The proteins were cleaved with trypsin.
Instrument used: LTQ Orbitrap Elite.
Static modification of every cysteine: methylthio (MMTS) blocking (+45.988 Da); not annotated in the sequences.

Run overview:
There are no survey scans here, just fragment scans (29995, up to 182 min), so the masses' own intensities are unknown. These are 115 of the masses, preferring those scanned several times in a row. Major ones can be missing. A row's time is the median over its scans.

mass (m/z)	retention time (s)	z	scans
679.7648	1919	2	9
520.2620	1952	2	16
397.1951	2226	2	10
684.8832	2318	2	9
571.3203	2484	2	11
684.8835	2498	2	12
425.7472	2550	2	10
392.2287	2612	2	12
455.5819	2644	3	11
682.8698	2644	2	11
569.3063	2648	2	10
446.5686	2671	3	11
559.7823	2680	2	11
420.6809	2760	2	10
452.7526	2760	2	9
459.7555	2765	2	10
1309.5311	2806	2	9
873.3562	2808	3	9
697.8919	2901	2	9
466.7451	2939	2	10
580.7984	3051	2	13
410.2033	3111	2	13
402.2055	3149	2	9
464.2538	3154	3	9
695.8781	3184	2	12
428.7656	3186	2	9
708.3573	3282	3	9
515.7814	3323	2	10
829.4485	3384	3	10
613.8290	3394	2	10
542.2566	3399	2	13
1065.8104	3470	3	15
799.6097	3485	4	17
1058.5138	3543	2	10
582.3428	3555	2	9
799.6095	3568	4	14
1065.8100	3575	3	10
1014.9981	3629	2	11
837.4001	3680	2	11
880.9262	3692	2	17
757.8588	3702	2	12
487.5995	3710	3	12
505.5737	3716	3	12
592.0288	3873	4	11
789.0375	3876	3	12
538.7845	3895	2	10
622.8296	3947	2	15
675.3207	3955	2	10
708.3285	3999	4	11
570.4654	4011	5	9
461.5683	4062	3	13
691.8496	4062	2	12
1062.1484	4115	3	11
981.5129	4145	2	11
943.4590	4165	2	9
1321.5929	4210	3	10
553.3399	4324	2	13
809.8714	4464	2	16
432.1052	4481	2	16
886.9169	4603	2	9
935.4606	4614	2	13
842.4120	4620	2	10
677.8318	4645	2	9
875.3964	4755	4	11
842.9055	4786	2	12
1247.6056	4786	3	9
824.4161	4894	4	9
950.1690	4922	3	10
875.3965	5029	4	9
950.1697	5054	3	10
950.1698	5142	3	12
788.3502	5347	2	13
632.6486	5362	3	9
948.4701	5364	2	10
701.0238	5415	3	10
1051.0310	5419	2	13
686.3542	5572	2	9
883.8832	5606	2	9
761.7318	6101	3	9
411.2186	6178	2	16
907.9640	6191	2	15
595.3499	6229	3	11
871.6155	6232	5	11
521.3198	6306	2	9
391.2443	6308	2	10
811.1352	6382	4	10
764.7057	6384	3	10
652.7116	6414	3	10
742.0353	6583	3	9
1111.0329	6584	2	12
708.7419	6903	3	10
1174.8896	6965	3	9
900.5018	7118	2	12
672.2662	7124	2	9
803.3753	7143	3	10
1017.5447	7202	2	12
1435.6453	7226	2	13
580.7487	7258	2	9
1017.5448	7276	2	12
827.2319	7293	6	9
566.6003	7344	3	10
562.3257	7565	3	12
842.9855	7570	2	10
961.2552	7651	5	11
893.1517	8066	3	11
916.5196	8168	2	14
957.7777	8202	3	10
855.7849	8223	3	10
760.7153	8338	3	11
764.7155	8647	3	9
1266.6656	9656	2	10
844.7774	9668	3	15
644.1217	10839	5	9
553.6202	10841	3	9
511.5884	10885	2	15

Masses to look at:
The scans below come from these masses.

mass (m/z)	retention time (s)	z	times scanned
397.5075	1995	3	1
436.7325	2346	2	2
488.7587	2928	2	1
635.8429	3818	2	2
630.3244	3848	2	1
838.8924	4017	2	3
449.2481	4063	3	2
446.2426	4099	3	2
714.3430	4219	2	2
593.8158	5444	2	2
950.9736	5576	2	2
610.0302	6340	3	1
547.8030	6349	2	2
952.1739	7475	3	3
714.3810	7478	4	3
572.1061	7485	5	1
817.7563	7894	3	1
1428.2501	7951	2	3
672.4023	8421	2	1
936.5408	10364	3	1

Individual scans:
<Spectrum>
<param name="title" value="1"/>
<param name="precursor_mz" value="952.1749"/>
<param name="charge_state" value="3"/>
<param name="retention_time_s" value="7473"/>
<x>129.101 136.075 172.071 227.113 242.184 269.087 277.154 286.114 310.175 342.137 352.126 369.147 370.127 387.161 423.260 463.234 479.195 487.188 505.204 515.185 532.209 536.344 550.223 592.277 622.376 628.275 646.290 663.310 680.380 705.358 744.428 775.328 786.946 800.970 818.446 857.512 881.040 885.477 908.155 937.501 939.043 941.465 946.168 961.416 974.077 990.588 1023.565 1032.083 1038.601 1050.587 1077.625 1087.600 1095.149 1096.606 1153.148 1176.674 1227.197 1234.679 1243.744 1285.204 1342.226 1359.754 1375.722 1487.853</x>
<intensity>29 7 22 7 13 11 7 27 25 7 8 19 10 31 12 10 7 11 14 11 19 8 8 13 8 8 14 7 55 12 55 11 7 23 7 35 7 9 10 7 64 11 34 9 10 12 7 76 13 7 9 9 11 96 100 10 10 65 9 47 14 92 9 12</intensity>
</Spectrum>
Explained peaks: y2 +YK (310.175); y5 +SHE (663.310); y11 (1359.754); y11++ (680.380); y13++ +KI (800.970); y14++ +L (857.512); b19++ (1096.606); y5-NH3 (646.290); b19-H2O++ (1087.600); prec-H2O+++ (946.168); Y immonium (136.075)
Top hit: EISAQTFSYNLKINLSRIISHEYK (prob. 0.55)

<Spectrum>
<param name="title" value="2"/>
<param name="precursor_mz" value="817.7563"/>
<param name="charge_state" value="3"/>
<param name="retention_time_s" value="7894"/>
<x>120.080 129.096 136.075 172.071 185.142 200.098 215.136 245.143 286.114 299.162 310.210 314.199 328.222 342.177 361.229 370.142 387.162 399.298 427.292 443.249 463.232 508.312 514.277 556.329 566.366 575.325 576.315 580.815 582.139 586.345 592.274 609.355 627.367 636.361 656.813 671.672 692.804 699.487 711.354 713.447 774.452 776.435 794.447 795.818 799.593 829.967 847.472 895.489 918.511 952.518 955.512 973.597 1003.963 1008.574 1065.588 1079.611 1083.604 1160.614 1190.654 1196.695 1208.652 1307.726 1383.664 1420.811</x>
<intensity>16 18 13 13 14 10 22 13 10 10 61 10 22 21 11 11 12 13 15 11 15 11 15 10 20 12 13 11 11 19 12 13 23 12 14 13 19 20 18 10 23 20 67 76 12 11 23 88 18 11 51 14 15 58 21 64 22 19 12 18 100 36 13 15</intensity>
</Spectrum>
Explained peaks: y4 (463.232); y5 +L (576.315); y7 +TV (776.435); y8 +A (847.472); y9 +A (918.511); y10 +F (1065.588); b11++ (656.813); b12 +A (1383.664); F immonium (120.080); Y immonium (136.075)
Top hit: LANIDYHEINEAFAATVLANMK selected as M+3 (prob. 0.85)

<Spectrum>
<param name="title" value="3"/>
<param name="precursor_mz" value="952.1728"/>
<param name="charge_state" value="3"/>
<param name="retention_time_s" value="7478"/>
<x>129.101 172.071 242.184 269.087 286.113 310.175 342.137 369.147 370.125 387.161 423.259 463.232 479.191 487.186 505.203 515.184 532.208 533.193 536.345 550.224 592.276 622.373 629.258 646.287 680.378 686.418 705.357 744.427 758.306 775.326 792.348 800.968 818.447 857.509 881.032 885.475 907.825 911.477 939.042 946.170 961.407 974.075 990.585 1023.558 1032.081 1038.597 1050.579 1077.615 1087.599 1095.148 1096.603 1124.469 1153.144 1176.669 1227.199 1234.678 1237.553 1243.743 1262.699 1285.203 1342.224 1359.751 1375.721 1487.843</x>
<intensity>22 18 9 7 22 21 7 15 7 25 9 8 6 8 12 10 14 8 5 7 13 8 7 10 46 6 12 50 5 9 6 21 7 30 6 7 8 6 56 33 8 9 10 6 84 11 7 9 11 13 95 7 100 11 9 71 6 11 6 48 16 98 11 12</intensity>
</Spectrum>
Explained peaks: y2 +YK (310.175); y11 (1359.751); y11++ (680.378); y13++ +KI (800.968); y14++ +L (857.509); b19++ (1096.603); y5-NH3 (646.287); b19-H2O++ (1087.599); prec-H2O+++ (946.170)
Top hit: EISAQTFSYNLKINLSRIISHEYK (prob. 0.60)

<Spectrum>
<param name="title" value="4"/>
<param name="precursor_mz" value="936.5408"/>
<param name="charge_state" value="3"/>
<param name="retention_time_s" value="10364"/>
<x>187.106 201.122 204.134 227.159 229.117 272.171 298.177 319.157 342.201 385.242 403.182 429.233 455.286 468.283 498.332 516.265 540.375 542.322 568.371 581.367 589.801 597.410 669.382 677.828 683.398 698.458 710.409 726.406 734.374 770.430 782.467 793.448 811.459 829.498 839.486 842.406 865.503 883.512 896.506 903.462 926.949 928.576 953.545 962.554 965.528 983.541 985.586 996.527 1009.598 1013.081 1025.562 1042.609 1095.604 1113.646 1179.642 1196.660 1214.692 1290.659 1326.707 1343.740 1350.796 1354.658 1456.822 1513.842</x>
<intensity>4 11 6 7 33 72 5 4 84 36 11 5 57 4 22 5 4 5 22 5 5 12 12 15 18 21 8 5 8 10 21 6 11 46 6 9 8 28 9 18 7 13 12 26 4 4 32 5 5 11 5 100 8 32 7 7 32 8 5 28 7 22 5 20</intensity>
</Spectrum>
Explained peaks: y2 +PR (272.171); y5 +VLI (597.410); y6 +T (698.458); y7 +M (829.498); y8 +V (928.576); y9 +G (985.586); y10 +G (1042.609); y11 +A (1113.646); y12 +T (1214.692); y13 +E (1343.740); y14 +I (1456.822); y15 +G (1513.842); y19++ (962.554); y20++ +T (1013.081); b2 +DL (229.117); b3 +L (342.201); b4 +L (455.286); b5 +L (568.371); b6 +D (683.398); b7 +V (782.467); b8 +T (883.512); b13 (1350.796); y13-NH3 (1326.707); y19-H2O++ (953.545); b8-H2O (865.503); a2 (201.122); a5 (540.375); int. VTP (298.177); int. LDVT (429.233); int. PLSLG (468.283); int. PLSLGI (581.367)
Top hit: DLLLLDVTPLSLGIETAGGVMTVLIPR selected as M+1 (prob. 0.99)

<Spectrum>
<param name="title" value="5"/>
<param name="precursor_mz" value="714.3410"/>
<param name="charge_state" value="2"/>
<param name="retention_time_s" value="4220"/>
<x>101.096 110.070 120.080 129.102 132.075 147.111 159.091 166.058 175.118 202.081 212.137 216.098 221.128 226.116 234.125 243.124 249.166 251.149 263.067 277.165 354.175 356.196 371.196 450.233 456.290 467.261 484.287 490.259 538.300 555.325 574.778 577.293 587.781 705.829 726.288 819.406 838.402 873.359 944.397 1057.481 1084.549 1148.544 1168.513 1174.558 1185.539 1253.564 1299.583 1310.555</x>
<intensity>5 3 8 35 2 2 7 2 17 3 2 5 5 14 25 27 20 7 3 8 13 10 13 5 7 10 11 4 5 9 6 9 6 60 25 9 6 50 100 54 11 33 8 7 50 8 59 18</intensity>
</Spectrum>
Explained peaks: y1 +R (175.118); y4 +TVD (490.259); y5 +S (577.293); y6 +C (726.288); y7 +F (873.359); y8 +A (944.397); y9 +L (1057.481); y10 +Q (1185.539); y11 +N (1299.583); b4 (484.287); b5 +A (555.325); b11 (1253.564); y10-NH3 (1168.513); b2-NH3 (226.116); b3-NH3 (354.175); b4-NH3 (467.261); b5-NH3 (538.300); a4 (456.290); prec-NH3++ (705.829); F immonium (120.080)
Top hit: KNQLAFCSTVDR (prob. 0.99)

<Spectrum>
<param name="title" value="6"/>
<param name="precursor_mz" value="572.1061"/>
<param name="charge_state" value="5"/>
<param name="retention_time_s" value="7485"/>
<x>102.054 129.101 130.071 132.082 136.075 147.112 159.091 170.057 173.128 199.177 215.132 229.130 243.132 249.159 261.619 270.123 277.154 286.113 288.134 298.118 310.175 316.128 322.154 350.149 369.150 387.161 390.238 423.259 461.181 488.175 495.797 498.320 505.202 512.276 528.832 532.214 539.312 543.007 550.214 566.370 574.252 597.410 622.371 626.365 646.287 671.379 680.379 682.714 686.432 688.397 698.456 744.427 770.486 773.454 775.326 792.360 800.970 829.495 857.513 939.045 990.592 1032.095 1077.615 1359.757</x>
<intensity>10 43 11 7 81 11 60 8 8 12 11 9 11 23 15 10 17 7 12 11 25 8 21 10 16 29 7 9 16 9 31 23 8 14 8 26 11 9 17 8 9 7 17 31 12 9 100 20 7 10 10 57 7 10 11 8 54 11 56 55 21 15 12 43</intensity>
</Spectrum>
Explained peaks: y1 +K (147.112); y2 +Y (310.175); y11 (1359.757); y11++ (680.379); y13++ +KI (800.970); y14++ +L (857.513); b2 +EI (243.132); y5-NH3 (646.287); y11-H2O++ (671.379); a1 (102.054); Y immonium (136.075)
Top hit: EISAQTFSYN[Deamidated]LKINLSRIISHEYK selected as M+1 (prob. 0.40); else EISAQ[Deamidated]TFSYNLKINLSRIISHEYK selected as M+1 (prob. 0.15); else EISAQTFSYNLKINLSRIISHEYK selected as M+2 (prob. 0.10)
The extra dalton could be deamidation or an isotope peak.

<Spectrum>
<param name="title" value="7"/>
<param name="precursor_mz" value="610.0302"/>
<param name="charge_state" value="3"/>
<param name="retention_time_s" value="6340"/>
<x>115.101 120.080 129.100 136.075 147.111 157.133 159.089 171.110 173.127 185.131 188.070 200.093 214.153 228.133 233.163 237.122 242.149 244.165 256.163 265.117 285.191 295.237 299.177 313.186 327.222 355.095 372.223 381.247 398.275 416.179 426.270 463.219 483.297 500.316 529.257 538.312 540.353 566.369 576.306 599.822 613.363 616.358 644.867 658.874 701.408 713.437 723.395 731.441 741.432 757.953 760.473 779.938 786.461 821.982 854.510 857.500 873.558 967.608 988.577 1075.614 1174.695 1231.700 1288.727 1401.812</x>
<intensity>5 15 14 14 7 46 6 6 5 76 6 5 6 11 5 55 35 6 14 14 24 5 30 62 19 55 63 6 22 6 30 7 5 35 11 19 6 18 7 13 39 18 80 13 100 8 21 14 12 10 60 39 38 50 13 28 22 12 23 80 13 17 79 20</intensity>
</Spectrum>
Explained peaks: y1 +K (147.111); y4 +PGA (372.223); y5 +K (500.316); y7 +FI (760.473); y8 +I (873.558); y9 +D (988.577); y10 +S (1075.614); y10++ (538.312); y11 +V (1174.695); y12 +G (1231.700); y12++ (616.358); y13 +G (1288.727); y13++ (644.867); y14 +I (1401.812); y14++ (701.408); y15++ +I (757.953); y16++ +G (786.461); y17++ +A (821.982); y18++ +A (857.500); b2 +IA (185.131); b3 +A (256.163); b4 +G (313.186); b5 +I (426.270); y5-NH3 (483.297); y5-NH3++ (242.149); a2 (157.133); a4 (285.191); a5 (398.275); int. IGG (228.133); int. SDIF (463.219); F immonium (120.080)
Top hit: IAAGIIGGVSDIFIKPGAK selected as M+1 (prob. 0.99)

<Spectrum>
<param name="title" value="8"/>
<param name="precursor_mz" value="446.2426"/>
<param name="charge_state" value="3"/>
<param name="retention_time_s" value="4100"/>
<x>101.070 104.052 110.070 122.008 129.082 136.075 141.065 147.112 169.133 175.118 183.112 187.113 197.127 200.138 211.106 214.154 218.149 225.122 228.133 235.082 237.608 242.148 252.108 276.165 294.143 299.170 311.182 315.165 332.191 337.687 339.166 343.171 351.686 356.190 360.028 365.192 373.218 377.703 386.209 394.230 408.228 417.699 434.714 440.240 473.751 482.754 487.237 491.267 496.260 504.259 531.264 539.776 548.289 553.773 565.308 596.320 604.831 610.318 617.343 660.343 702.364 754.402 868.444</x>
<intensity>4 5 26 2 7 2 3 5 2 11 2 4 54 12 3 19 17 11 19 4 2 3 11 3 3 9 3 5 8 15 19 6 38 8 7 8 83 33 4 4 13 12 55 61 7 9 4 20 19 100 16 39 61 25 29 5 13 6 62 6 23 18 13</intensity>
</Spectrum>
Explained peaks: y1 +R (175.118); y2 +T (276.165); y3 +P (373.218); y3++ (187.113); y4 +M (504.259); y5 +I (617.343); y6 +H (754.402); y6++ (377.703); y7 +N (868.444); y8++ +L (491.267); y9++ +N (548.289); y10++ +L (604.831); b2 +QL (242.148); b3 +N (356.190); b8++ (482.754); y4-NH3 (487.237); y9-NH3++ (539.776); y10-NH3++ (596.320); b2-NH3 (225.122); b3-NH3 (339.166); b5-H2O (565.308); b6-H2O (702.364); b6-H2O++ (351.686); b7-H2O++ (408.228); b8-H2O++ (473.751); a1 (101.070); a2 (214.154); prec-H2O+++ (440.240); int. LN-CO (200.138); int. LN (228.133); int. NH (252.108); int. LNH (365.192); M immonium (104.052); H immonium (110.070)
Top hit: QLNLNHIMPTR (prob. 0.99)

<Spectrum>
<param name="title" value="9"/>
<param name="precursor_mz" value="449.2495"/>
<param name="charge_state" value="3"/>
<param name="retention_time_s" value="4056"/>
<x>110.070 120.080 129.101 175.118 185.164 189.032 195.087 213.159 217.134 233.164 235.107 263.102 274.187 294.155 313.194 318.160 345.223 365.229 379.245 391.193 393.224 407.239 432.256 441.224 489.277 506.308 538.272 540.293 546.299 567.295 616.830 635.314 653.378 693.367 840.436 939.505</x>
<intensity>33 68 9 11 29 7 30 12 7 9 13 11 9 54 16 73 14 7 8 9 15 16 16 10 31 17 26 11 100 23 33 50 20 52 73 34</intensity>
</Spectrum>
Explained peaks: y1 +R (175.118); y2 +V (274.187); y3 +A (345.223); y4 +S (432.256); y5 +G (489.277); y6 +G (546.299); y7 +F (693.367); y8 +F (840.436); y9 +V (939.505); y11++ +GH (567.295); y12++ +V (616.830); b2 +IV (213.159); b4 +GH (407.239); b5 +V (506.308); b6 +F (653.378); a2 (185.164); a4 (379.245); int. GH (195.087); int. VGH (294.155); int. VGHV (393.224); int. GHVF (441.224); H immonium (110.070); F immonium (120.080)
Top hit: IVGHVFFGGSAVR (prob. 0.99)

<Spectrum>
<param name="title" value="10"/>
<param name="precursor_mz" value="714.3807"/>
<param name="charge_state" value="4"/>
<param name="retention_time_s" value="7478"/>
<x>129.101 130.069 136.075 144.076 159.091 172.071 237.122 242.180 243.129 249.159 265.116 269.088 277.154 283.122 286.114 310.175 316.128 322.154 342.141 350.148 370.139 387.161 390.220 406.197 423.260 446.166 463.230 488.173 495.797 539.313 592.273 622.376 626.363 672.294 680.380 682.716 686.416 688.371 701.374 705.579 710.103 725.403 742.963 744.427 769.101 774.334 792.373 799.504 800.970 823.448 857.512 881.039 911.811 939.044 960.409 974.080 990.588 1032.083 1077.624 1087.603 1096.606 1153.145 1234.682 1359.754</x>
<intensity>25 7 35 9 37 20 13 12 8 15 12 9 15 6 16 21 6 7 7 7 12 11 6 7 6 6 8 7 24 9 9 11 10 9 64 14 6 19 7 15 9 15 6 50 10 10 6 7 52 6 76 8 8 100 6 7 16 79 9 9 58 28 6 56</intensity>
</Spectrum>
Explained peaks: y2 +YK (310.175); y11 (1359.754); y11++ (680.380); y13++ +KI (800.970); y14++ +L (857.512); b19++ (1096.606); b19-H2O++ (1087.603); Y immonium (136.075)
Top hit: EISAQTFSYNLKINLSRIISHEYK (prob. 0.85)

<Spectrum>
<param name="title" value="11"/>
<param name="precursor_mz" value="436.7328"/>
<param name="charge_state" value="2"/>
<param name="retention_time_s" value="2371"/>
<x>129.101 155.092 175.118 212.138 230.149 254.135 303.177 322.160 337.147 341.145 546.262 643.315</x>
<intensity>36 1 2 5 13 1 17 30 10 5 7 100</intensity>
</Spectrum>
Explained peaks: y1 +R (175.118); y2 +Q (303.177); y5 +GAD (546.262); y6 +P (643.315); y6++ (322.160); b2 +TK (230.149); b2-H2O (212.138); int. PGAD (341.145)
Top hit: TKPGADQR (prob. 0.98)

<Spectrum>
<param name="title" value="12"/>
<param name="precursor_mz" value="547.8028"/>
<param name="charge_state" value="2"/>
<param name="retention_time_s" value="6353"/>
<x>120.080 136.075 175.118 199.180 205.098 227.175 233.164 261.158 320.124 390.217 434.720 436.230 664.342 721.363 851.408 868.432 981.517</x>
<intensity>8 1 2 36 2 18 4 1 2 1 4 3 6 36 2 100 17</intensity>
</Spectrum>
Explained peaks: y1 +R (175.118); y3 +NF (436.230); y5 +DL (664.342); y6 +G (721.363); y7 +F (868.432); y7++ (434.720); y8 +L (981.517); b2 +IL (227.175); y7-NH3 (851.408); a2 (199.180); int. FG (205.098); int. LF-CO (233.164); int. LF (261.158); int. FGD (320.124); F immonium (120.080)
Top hit: ILFGDLNFR (prob. 0.99)

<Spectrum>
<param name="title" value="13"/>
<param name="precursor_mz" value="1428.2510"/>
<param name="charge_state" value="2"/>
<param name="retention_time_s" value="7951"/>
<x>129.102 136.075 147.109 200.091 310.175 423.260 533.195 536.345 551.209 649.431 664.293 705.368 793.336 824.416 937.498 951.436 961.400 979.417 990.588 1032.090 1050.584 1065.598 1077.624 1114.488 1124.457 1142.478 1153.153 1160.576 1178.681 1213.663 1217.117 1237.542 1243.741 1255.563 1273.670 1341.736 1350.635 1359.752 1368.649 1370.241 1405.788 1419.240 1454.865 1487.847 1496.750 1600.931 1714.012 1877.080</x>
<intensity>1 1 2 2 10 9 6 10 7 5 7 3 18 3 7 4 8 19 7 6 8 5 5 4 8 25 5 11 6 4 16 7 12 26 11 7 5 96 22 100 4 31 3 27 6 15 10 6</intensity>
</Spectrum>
Explained peaks: y2 +YK (310.175); y11 (1359.752); y13 +KI (1600.931); y14 +L (1714.012); b10 (1142.478); b11 +L (1255.563); b13 +KI (1496.750); b22++ (1273.670); y1-H2O (129.102); y11-H2O (1341.736); prec-H2O++ (1419.240); Y immonium (136.075)
Top hit: EISAQTFSYN[Deamidated]LKINLSRIISHEYK (prob. 0.25); else EISAQ[Deamidated]TFSYNLKINLSRIISHEYK (prob. 0.10)
Too few site-determining ions to place the modification firmly.

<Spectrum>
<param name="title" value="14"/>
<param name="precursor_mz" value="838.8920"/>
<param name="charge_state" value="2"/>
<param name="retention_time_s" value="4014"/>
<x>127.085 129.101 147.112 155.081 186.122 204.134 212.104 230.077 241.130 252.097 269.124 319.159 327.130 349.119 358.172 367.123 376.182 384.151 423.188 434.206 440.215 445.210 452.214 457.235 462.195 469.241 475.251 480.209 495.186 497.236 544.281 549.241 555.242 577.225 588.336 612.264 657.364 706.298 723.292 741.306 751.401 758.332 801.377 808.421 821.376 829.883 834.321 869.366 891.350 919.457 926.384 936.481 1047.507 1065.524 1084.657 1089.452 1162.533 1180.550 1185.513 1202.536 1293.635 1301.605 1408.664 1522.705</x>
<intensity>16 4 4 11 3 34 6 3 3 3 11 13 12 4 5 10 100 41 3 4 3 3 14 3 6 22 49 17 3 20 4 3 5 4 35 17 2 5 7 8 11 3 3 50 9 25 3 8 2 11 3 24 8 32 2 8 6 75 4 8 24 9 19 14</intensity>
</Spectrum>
Explained peaks: y1 +K (147.112); y2 +G (204.134); y3 +D (319.159); y4 +G (376.182); y5 +V (475.251); y6 +L (588.336); y7 +Y (751.401); y8 +G (808.421); y9 +Q (936.481); y10 +E (1065.524); y11 +D (1180.550); y12 +L (1293.635); y13 +D (1408.664); y14 +N (1522.705); b2 +GP (155.081); b3 +N (269.124); b4 +D (384.151); b5 +L (497.236); b6 +D (612.264); b7 +E (741.306); b8 +Q (869.366); b9 +G (926.384); b10 +Y (1089.452); b11 +L (1202.536); b12 +V (1301.605); y1-H2O (129.101); y2-H2O (186.122); y4-H2O (358.172); y9-NH3 (919.457); y10-H2O (1047.507); y11-H2O (1162.533); y15-H2O++ (801.377); b3-NH3 (252.097); b4-NH3 (367.123); b5-NH3 (480.209); b7-H2O (723.292); b11-NH3 (1185.513); a2 (127.085); a3 (241.130); a5 (469.241); prec-H2O++ (829.883); int. PN (212.104); int. ND (230.077); int. PND (327.130); int. PNDL (440.215); int. PNDLD (555.242)
Top hit: GPNDLDEQGYLVGDGK (prob. 0.99)

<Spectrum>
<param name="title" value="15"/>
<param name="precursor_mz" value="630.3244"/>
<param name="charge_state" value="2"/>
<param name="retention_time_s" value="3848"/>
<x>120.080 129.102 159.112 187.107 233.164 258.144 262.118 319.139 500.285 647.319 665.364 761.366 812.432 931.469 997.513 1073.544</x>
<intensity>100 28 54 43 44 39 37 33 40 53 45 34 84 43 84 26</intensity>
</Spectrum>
Explained peaks: y5 (647.319); y6 +N (761.366); y8 +GL (931.469); y10 +AA (1073.544); b2 +SV (187.107); b3 +A (258.144); a2 (159.112)
Top hit: SVAAGLNPM[Oxidation]DLR (prob. 0.90)

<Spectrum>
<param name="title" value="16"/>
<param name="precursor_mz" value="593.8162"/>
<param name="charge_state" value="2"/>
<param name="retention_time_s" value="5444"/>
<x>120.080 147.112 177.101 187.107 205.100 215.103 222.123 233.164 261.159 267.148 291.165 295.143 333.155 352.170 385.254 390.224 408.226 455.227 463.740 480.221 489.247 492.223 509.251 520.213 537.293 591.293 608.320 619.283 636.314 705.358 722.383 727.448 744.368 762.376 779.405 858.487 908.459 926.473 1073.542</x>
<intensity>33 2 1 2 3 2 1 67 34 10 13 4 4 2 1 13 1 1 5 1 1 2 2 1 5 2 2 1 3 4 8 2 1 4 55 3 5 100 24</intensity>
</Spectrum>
Explained peaks: y1 +K (147.112); y3 +GS (291.165); y7 (722.383); y8 +G (779.405); y9 +F (926.473); y9++ (463.740); y10 +F (1073.542); b2 +IF (261.159); b3 +F (408.226); y7-NH3 (705.358); y8-NH3 (762.376); y9-H2O (908.459); y9-NH3++ (455.227); a2 (233.164); int. FF-CO (267.148); int. FF (295.143); int. FGQ (333.155); int. FFGQ (480.221); F immonium (120.080)
Top hit: IFFGQGFVGSK (prob. 0.99)

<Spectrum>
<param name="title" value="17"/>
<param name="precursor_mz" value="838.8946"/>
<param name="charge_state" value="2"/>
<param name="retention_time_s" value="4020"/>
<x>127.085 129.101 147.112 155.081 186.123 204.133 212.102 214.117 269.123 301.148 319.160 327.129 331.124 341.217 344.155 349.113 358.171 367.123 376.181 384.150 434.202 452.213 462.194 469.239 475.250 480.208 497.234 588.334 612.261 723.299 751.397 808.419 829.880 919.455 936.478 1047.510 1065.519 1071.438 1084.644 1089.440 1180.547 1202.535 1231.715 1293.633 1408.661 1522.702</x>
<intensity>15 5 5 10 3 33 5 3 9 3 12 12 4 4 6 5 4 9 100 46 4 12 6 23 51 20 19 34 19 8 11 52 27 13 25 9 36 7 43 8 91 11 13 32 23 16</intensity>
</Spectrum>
The same precursor as scan 14 and at about the same time. The peaks in common include that scan's y7, y8, y9, y10, y11, y12, y13 and y14.
Explained peaks: y1 +K (147.112); y2 +G (204.133); y3 +D (319.160); y4 +G (376.181); y5 +V (475.250); y6 +L (588.334); y7 +Y (751.397); y8 +G (808.419); y9 +Q (936.478); y10 +E (1065.519); y11 +D (1180.547); y12 +L (1293.633); y13 +D (1408.661); y14 +N (1522.702); b2 +GP (155.081); b3 +N (269.123); b4 +D (384.150); b5 +L (497.234); b6 +D (612.261); b10 (1089.440); b11 +L (1202.535); y1-H2O (129.101); y2-H2O (186.123); y3-H2O (301.148); y4-H2O (358.171); y9-NH3 (919.455); y10-H2O (1047.510); b4-NH3 (367.123); b5-NH3 (480.208); b7-H2O (723.299); b10-H2O (1071.438); a2 (127.085); a5 (469.239); prec-H2O++ (829.880); int. PN (212.102); int. PND (327.129)
Top hit: GPNDLDEQGYLVGDGK (prob. 0.99)

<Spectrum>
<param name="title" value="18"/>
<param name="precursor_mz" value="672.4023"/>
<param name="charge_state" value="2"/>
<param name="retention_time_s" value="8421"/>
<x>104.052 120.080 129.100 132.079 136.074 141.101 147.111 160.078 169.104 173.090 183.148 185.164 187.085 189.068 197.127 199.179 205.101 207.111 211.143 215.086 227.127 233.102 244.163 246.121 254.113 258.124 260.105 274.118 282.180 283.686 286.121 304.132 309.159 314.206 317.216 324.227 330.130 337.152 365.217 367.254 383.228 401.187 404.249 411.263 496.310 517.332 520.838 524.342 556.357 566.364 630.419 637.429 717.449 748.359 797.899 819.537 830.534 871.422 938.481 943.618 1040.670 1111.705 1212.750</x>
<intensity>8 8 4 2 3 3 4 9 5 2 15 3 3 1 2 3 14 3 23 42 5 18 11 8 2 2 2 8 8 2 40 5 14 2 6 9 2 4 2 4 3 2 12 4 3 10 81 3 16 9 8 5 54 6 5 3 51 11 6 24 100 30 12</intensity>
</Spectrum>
Explained peaks: y1 +K (147.111); y3 +LG (317.216); y4 +S (404.249); y5 +L (517.332); y6 +L (630.419); y7 +S (717.449); y8 +I (830.534); y9 +L (943.618); y10 +P (1040.670); y10++ (520.838); y11 +A (1111.705); y11++ (556.357); y12 +T (1212.750); b3 +MTA (304.132); b4 +P (401.187); y1-H2O (129.100); b2-H2O (215.086); b3-H2O (286.121); a2 (205.101); int. TA (173.090); int. PL-CO (183.148); int. PL (211.143); int. APL (282.180); int. LIS (314.206); int. PLI (324.227); int. TAPL (383.228); int. PLISL (524.342); int. PLISLL (637.429); M immonium (104.052)
Top hit: MTAPLISLLSLGK (prob. 0.99)

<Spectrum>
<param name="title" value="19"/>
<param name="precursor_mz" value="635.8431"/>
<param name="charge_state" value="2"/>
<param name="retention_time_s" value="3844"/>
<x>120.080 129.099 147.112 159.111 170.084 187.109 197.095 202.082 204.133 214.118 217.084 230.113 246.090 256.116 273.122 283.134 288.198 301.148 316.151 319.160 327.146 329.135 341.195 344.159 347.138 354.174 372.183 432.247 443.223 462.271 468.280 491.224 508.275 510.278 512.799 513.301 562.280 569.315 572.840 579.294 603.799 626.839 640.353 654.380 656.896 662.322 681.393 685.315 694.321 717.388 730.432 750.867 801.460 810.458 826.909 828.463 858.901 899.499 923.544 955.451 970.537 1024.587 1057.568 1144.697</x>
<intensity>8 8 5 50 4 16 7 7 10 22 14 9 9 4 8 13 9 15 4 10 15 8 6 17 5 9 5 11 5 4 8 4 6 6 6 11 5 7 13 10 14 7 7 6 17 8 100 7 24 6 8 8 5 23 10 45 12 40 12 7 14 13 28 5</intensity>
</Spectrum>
Explained peaks: y5 (569.315); y6 +A (640.353); y8 +GL (810.458); y9 +L (923.544); y9++ (462.271); y10 +T (1024.587); y10++ (512.799); b2 +NM (246.090); b3 +T (347.138); y10++ 13C (513.301)
Top hit: NMTLGLAHGLSR selected as M+1 (prob. 0.70)

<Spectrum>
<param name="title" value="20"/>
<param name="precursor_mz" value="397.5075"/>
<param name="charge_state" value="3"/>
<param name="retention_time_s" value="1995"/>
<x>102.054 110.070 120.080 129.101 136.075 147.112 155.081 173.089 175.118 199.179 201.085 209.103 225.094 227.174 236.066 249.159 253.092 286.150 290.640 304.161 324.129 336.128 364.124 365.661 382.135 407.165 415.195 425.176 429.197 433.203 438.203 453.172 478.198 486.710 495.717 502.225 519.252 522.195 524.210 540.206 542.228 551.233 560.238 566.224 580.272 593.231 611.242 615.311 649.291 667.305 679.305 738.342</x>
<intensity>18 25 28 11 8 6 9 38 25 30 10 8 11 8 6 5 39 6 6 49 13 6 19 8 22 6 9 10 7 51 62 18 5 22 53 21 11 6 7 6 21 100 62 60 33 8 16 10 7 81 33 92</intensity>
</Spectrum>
Explained peaks: y1 +R (175.118); y2 +E (304.161); y3 +E (433.203); y4 +F (580.272); y4++ (290.640); y5 +S (667.305); y6 +A (738.342); y7++ +H (438.203); y8++ +D (495.717); y9++ +E (560.238); b2 +AE (201.085); b4 +DH (453.172); b5 +A (524.210); b6 +S (611.242); y2-H2O (286.150); y3-H2O (415.195); y5-H2O (649.291); y7-H2O++ (429.197); y8-H2O++ (486.710); y9-H2O++ (551.233); b6-H2O (593.231); a2 (173.089); a4 (425.176); int. HA (209.103); int. DH (253.092); int. DHA (324.129); int. EDH-H2O (364.124); int. EDH (382.135); E immonium (102.054); H immonium (110.070); F immonium (120.080)
Top hit: AEDHASFEER (prob. 0.99)

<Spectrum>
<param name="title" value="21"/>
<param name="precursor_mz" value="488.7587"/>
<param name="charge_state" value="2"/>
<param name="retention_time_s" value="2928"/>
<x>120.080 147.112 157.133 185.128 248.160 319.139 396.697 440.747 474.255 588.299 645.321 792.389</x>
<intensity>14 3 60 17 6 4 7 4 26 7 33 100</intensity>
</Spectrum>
Explained peaks: y1 +K (147.112); y2 +T (248.160); y4 +PE (474.255); y5 +N (588.299); y6 +G (645.321); y7 +F (792.389); y7++ (396.697); b2 +AI (185.128); a2 (157.133); int. FGN (319.139); F immonium (120.080)
Top hit: AIFGNPETK (prob. 0.99)

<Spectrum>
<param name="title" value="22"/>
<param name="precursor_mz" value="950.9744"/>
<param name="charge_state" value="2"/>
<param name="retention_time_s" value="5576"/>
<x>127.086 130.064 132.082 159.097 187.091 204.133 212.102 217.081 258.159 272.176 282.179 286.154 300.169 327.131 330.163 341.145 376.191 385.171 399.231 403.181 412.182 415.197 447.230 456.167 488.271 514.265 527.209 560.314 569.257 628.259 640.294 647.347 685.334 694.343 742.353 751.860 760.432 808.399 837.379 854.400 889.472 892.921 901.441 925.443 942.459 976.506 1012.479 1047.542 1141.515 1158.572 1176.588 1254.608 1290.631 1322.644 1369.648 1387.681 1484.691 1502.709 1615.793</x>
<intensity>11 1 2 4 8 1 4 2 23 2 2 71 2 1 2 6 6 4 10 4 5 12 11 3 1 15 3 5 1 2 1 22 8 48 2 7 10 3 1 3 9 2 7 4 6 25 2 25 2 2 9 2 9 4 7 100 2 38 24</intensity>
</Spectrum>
Explained peaks: y3 +NSR (376.191); y4 +A (447.230); y5 +L (560.314); y6 +S (647.347); y7 +I (760.432); y8 +E (889.472); y9 +S (976.506); y10 +A (1047.542); y11 +E (1176.588); y12 +N (1290.631); y13 +P (1387.681); y13++ (694.343); y14 +D (1502.709); y14++ (751.860); y15 +L (1615.793); y15++ (808.399); y16++ +W (901.441); b2 +VW (286.154); b4 +LD (514.265); b7 +PNE (854.400); b8 +A (925.443); b9 +S (1012.479); b10 +E (1141.515); b11 +I (1254.608); y11-H2O (1158.572); y13-H2O++ (685.334); y14-H2O (1484.691); y16-NH3++ (892.921); b7-NH3 (837.379); a2 (258.159); prec-NH3++ (942.459); int. PN (212.102); int. SE (217.081); int. WL-CO (272.176); int. WL (300.169); int. DPN (327.131); int. SEI (330.163); int. PNE (341.145); int. PNEA (412.182); int. WLD (415.197); int. PNEASE (628.259)
Top hit: VWLDPNEASEISLANSR (prob. 0.99)

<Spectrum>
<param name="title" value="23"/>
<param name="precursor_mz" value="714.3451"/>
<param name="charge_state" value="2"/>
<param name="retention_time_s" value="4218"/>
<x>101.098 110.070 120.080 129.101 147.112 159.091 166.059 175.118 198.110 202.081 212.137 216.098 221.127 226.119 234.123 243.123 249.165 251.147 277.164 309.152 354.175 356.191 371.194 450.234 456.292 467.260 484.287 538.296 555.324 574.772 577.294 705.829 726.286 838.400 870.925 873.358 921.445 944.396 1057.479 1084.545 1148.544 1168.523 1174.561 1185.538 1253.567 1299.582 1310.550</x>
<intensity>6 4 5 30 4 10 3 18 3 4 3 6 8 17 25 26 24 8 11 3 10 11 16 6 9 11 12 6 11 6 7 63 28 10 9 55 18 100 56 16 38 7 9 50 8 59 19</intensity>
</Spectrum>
Same precursor as scan 5 and at about the same time. The peaks in common include that scan's y1, y5, y6, y7, y8, y9, y10 and y11.
Explained peaks: y1 +R (175.118); y5 (577.294); y6 +C (726.286); y7 +F (873.358); y8 +A (944.396); y9 +L (1057.479); y10 +Q (1185.538); y11 +N (1299.582); b4 (484.287); b5 +A (555.324); b11 (1253.567); b2-NH3 (226.119); b3-NH3 (354.175); b4-NH3 (467.260); b5-NH3 (538.296); a4 (456.292); prec-NH3++ (705.829); int. NQL (356.191); F immonium (120.080)
Top hit: KNQLAFCSTVDR (prob. 0.99)

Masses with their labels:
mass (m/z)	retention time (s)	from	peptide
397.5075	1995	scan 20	AEDHASFEER
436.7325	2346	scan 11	TKPGADQR
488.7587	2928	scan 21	AIFGNPETK
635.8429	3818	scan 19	NMTLGLAHGLSR selected as M+1 (uncertain)
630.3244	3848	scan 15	SVAAGLNPM[Oxidation]DLR
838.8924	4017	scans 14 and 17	GPNDLDEQGYLVGDGK
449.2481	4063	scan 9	IVGHVFFGGSAVR
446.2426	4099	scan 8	QLNLNHIMPTR
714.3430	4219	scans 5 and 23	KNQLAFCSTVDR
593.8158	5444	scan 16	IFFGQGFVGSK
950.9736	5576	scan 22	VWLDPNEASEISLANSR
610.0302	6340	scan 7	IAAGIIGGVSDIFIKPGAK selected as M+1
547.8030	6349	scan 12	ILFGDLNFR
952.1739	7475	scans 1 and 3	EISAQTFSYNLKINLSRIISHEYK (uncertain)
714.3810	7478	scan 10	EISAQTFSYNLKINLSRIISHEYK
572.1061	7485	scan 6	EISAQTFSYN[Deamidated]LKINLSRIISHEYK selected as M+1 (only a guess)
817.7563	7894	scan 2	LANIDYHEINEAFAATVLANMK selected as M+3
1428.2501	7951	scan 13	EISAQTFSYN[Deamidated]LKINLSRIISHEYK (only a guess)
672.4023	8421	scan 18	MTAPLISLLSLGK
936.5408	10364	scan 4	DLLLLDVTPLSLGIETAGGVMTVLIPR selected as M+1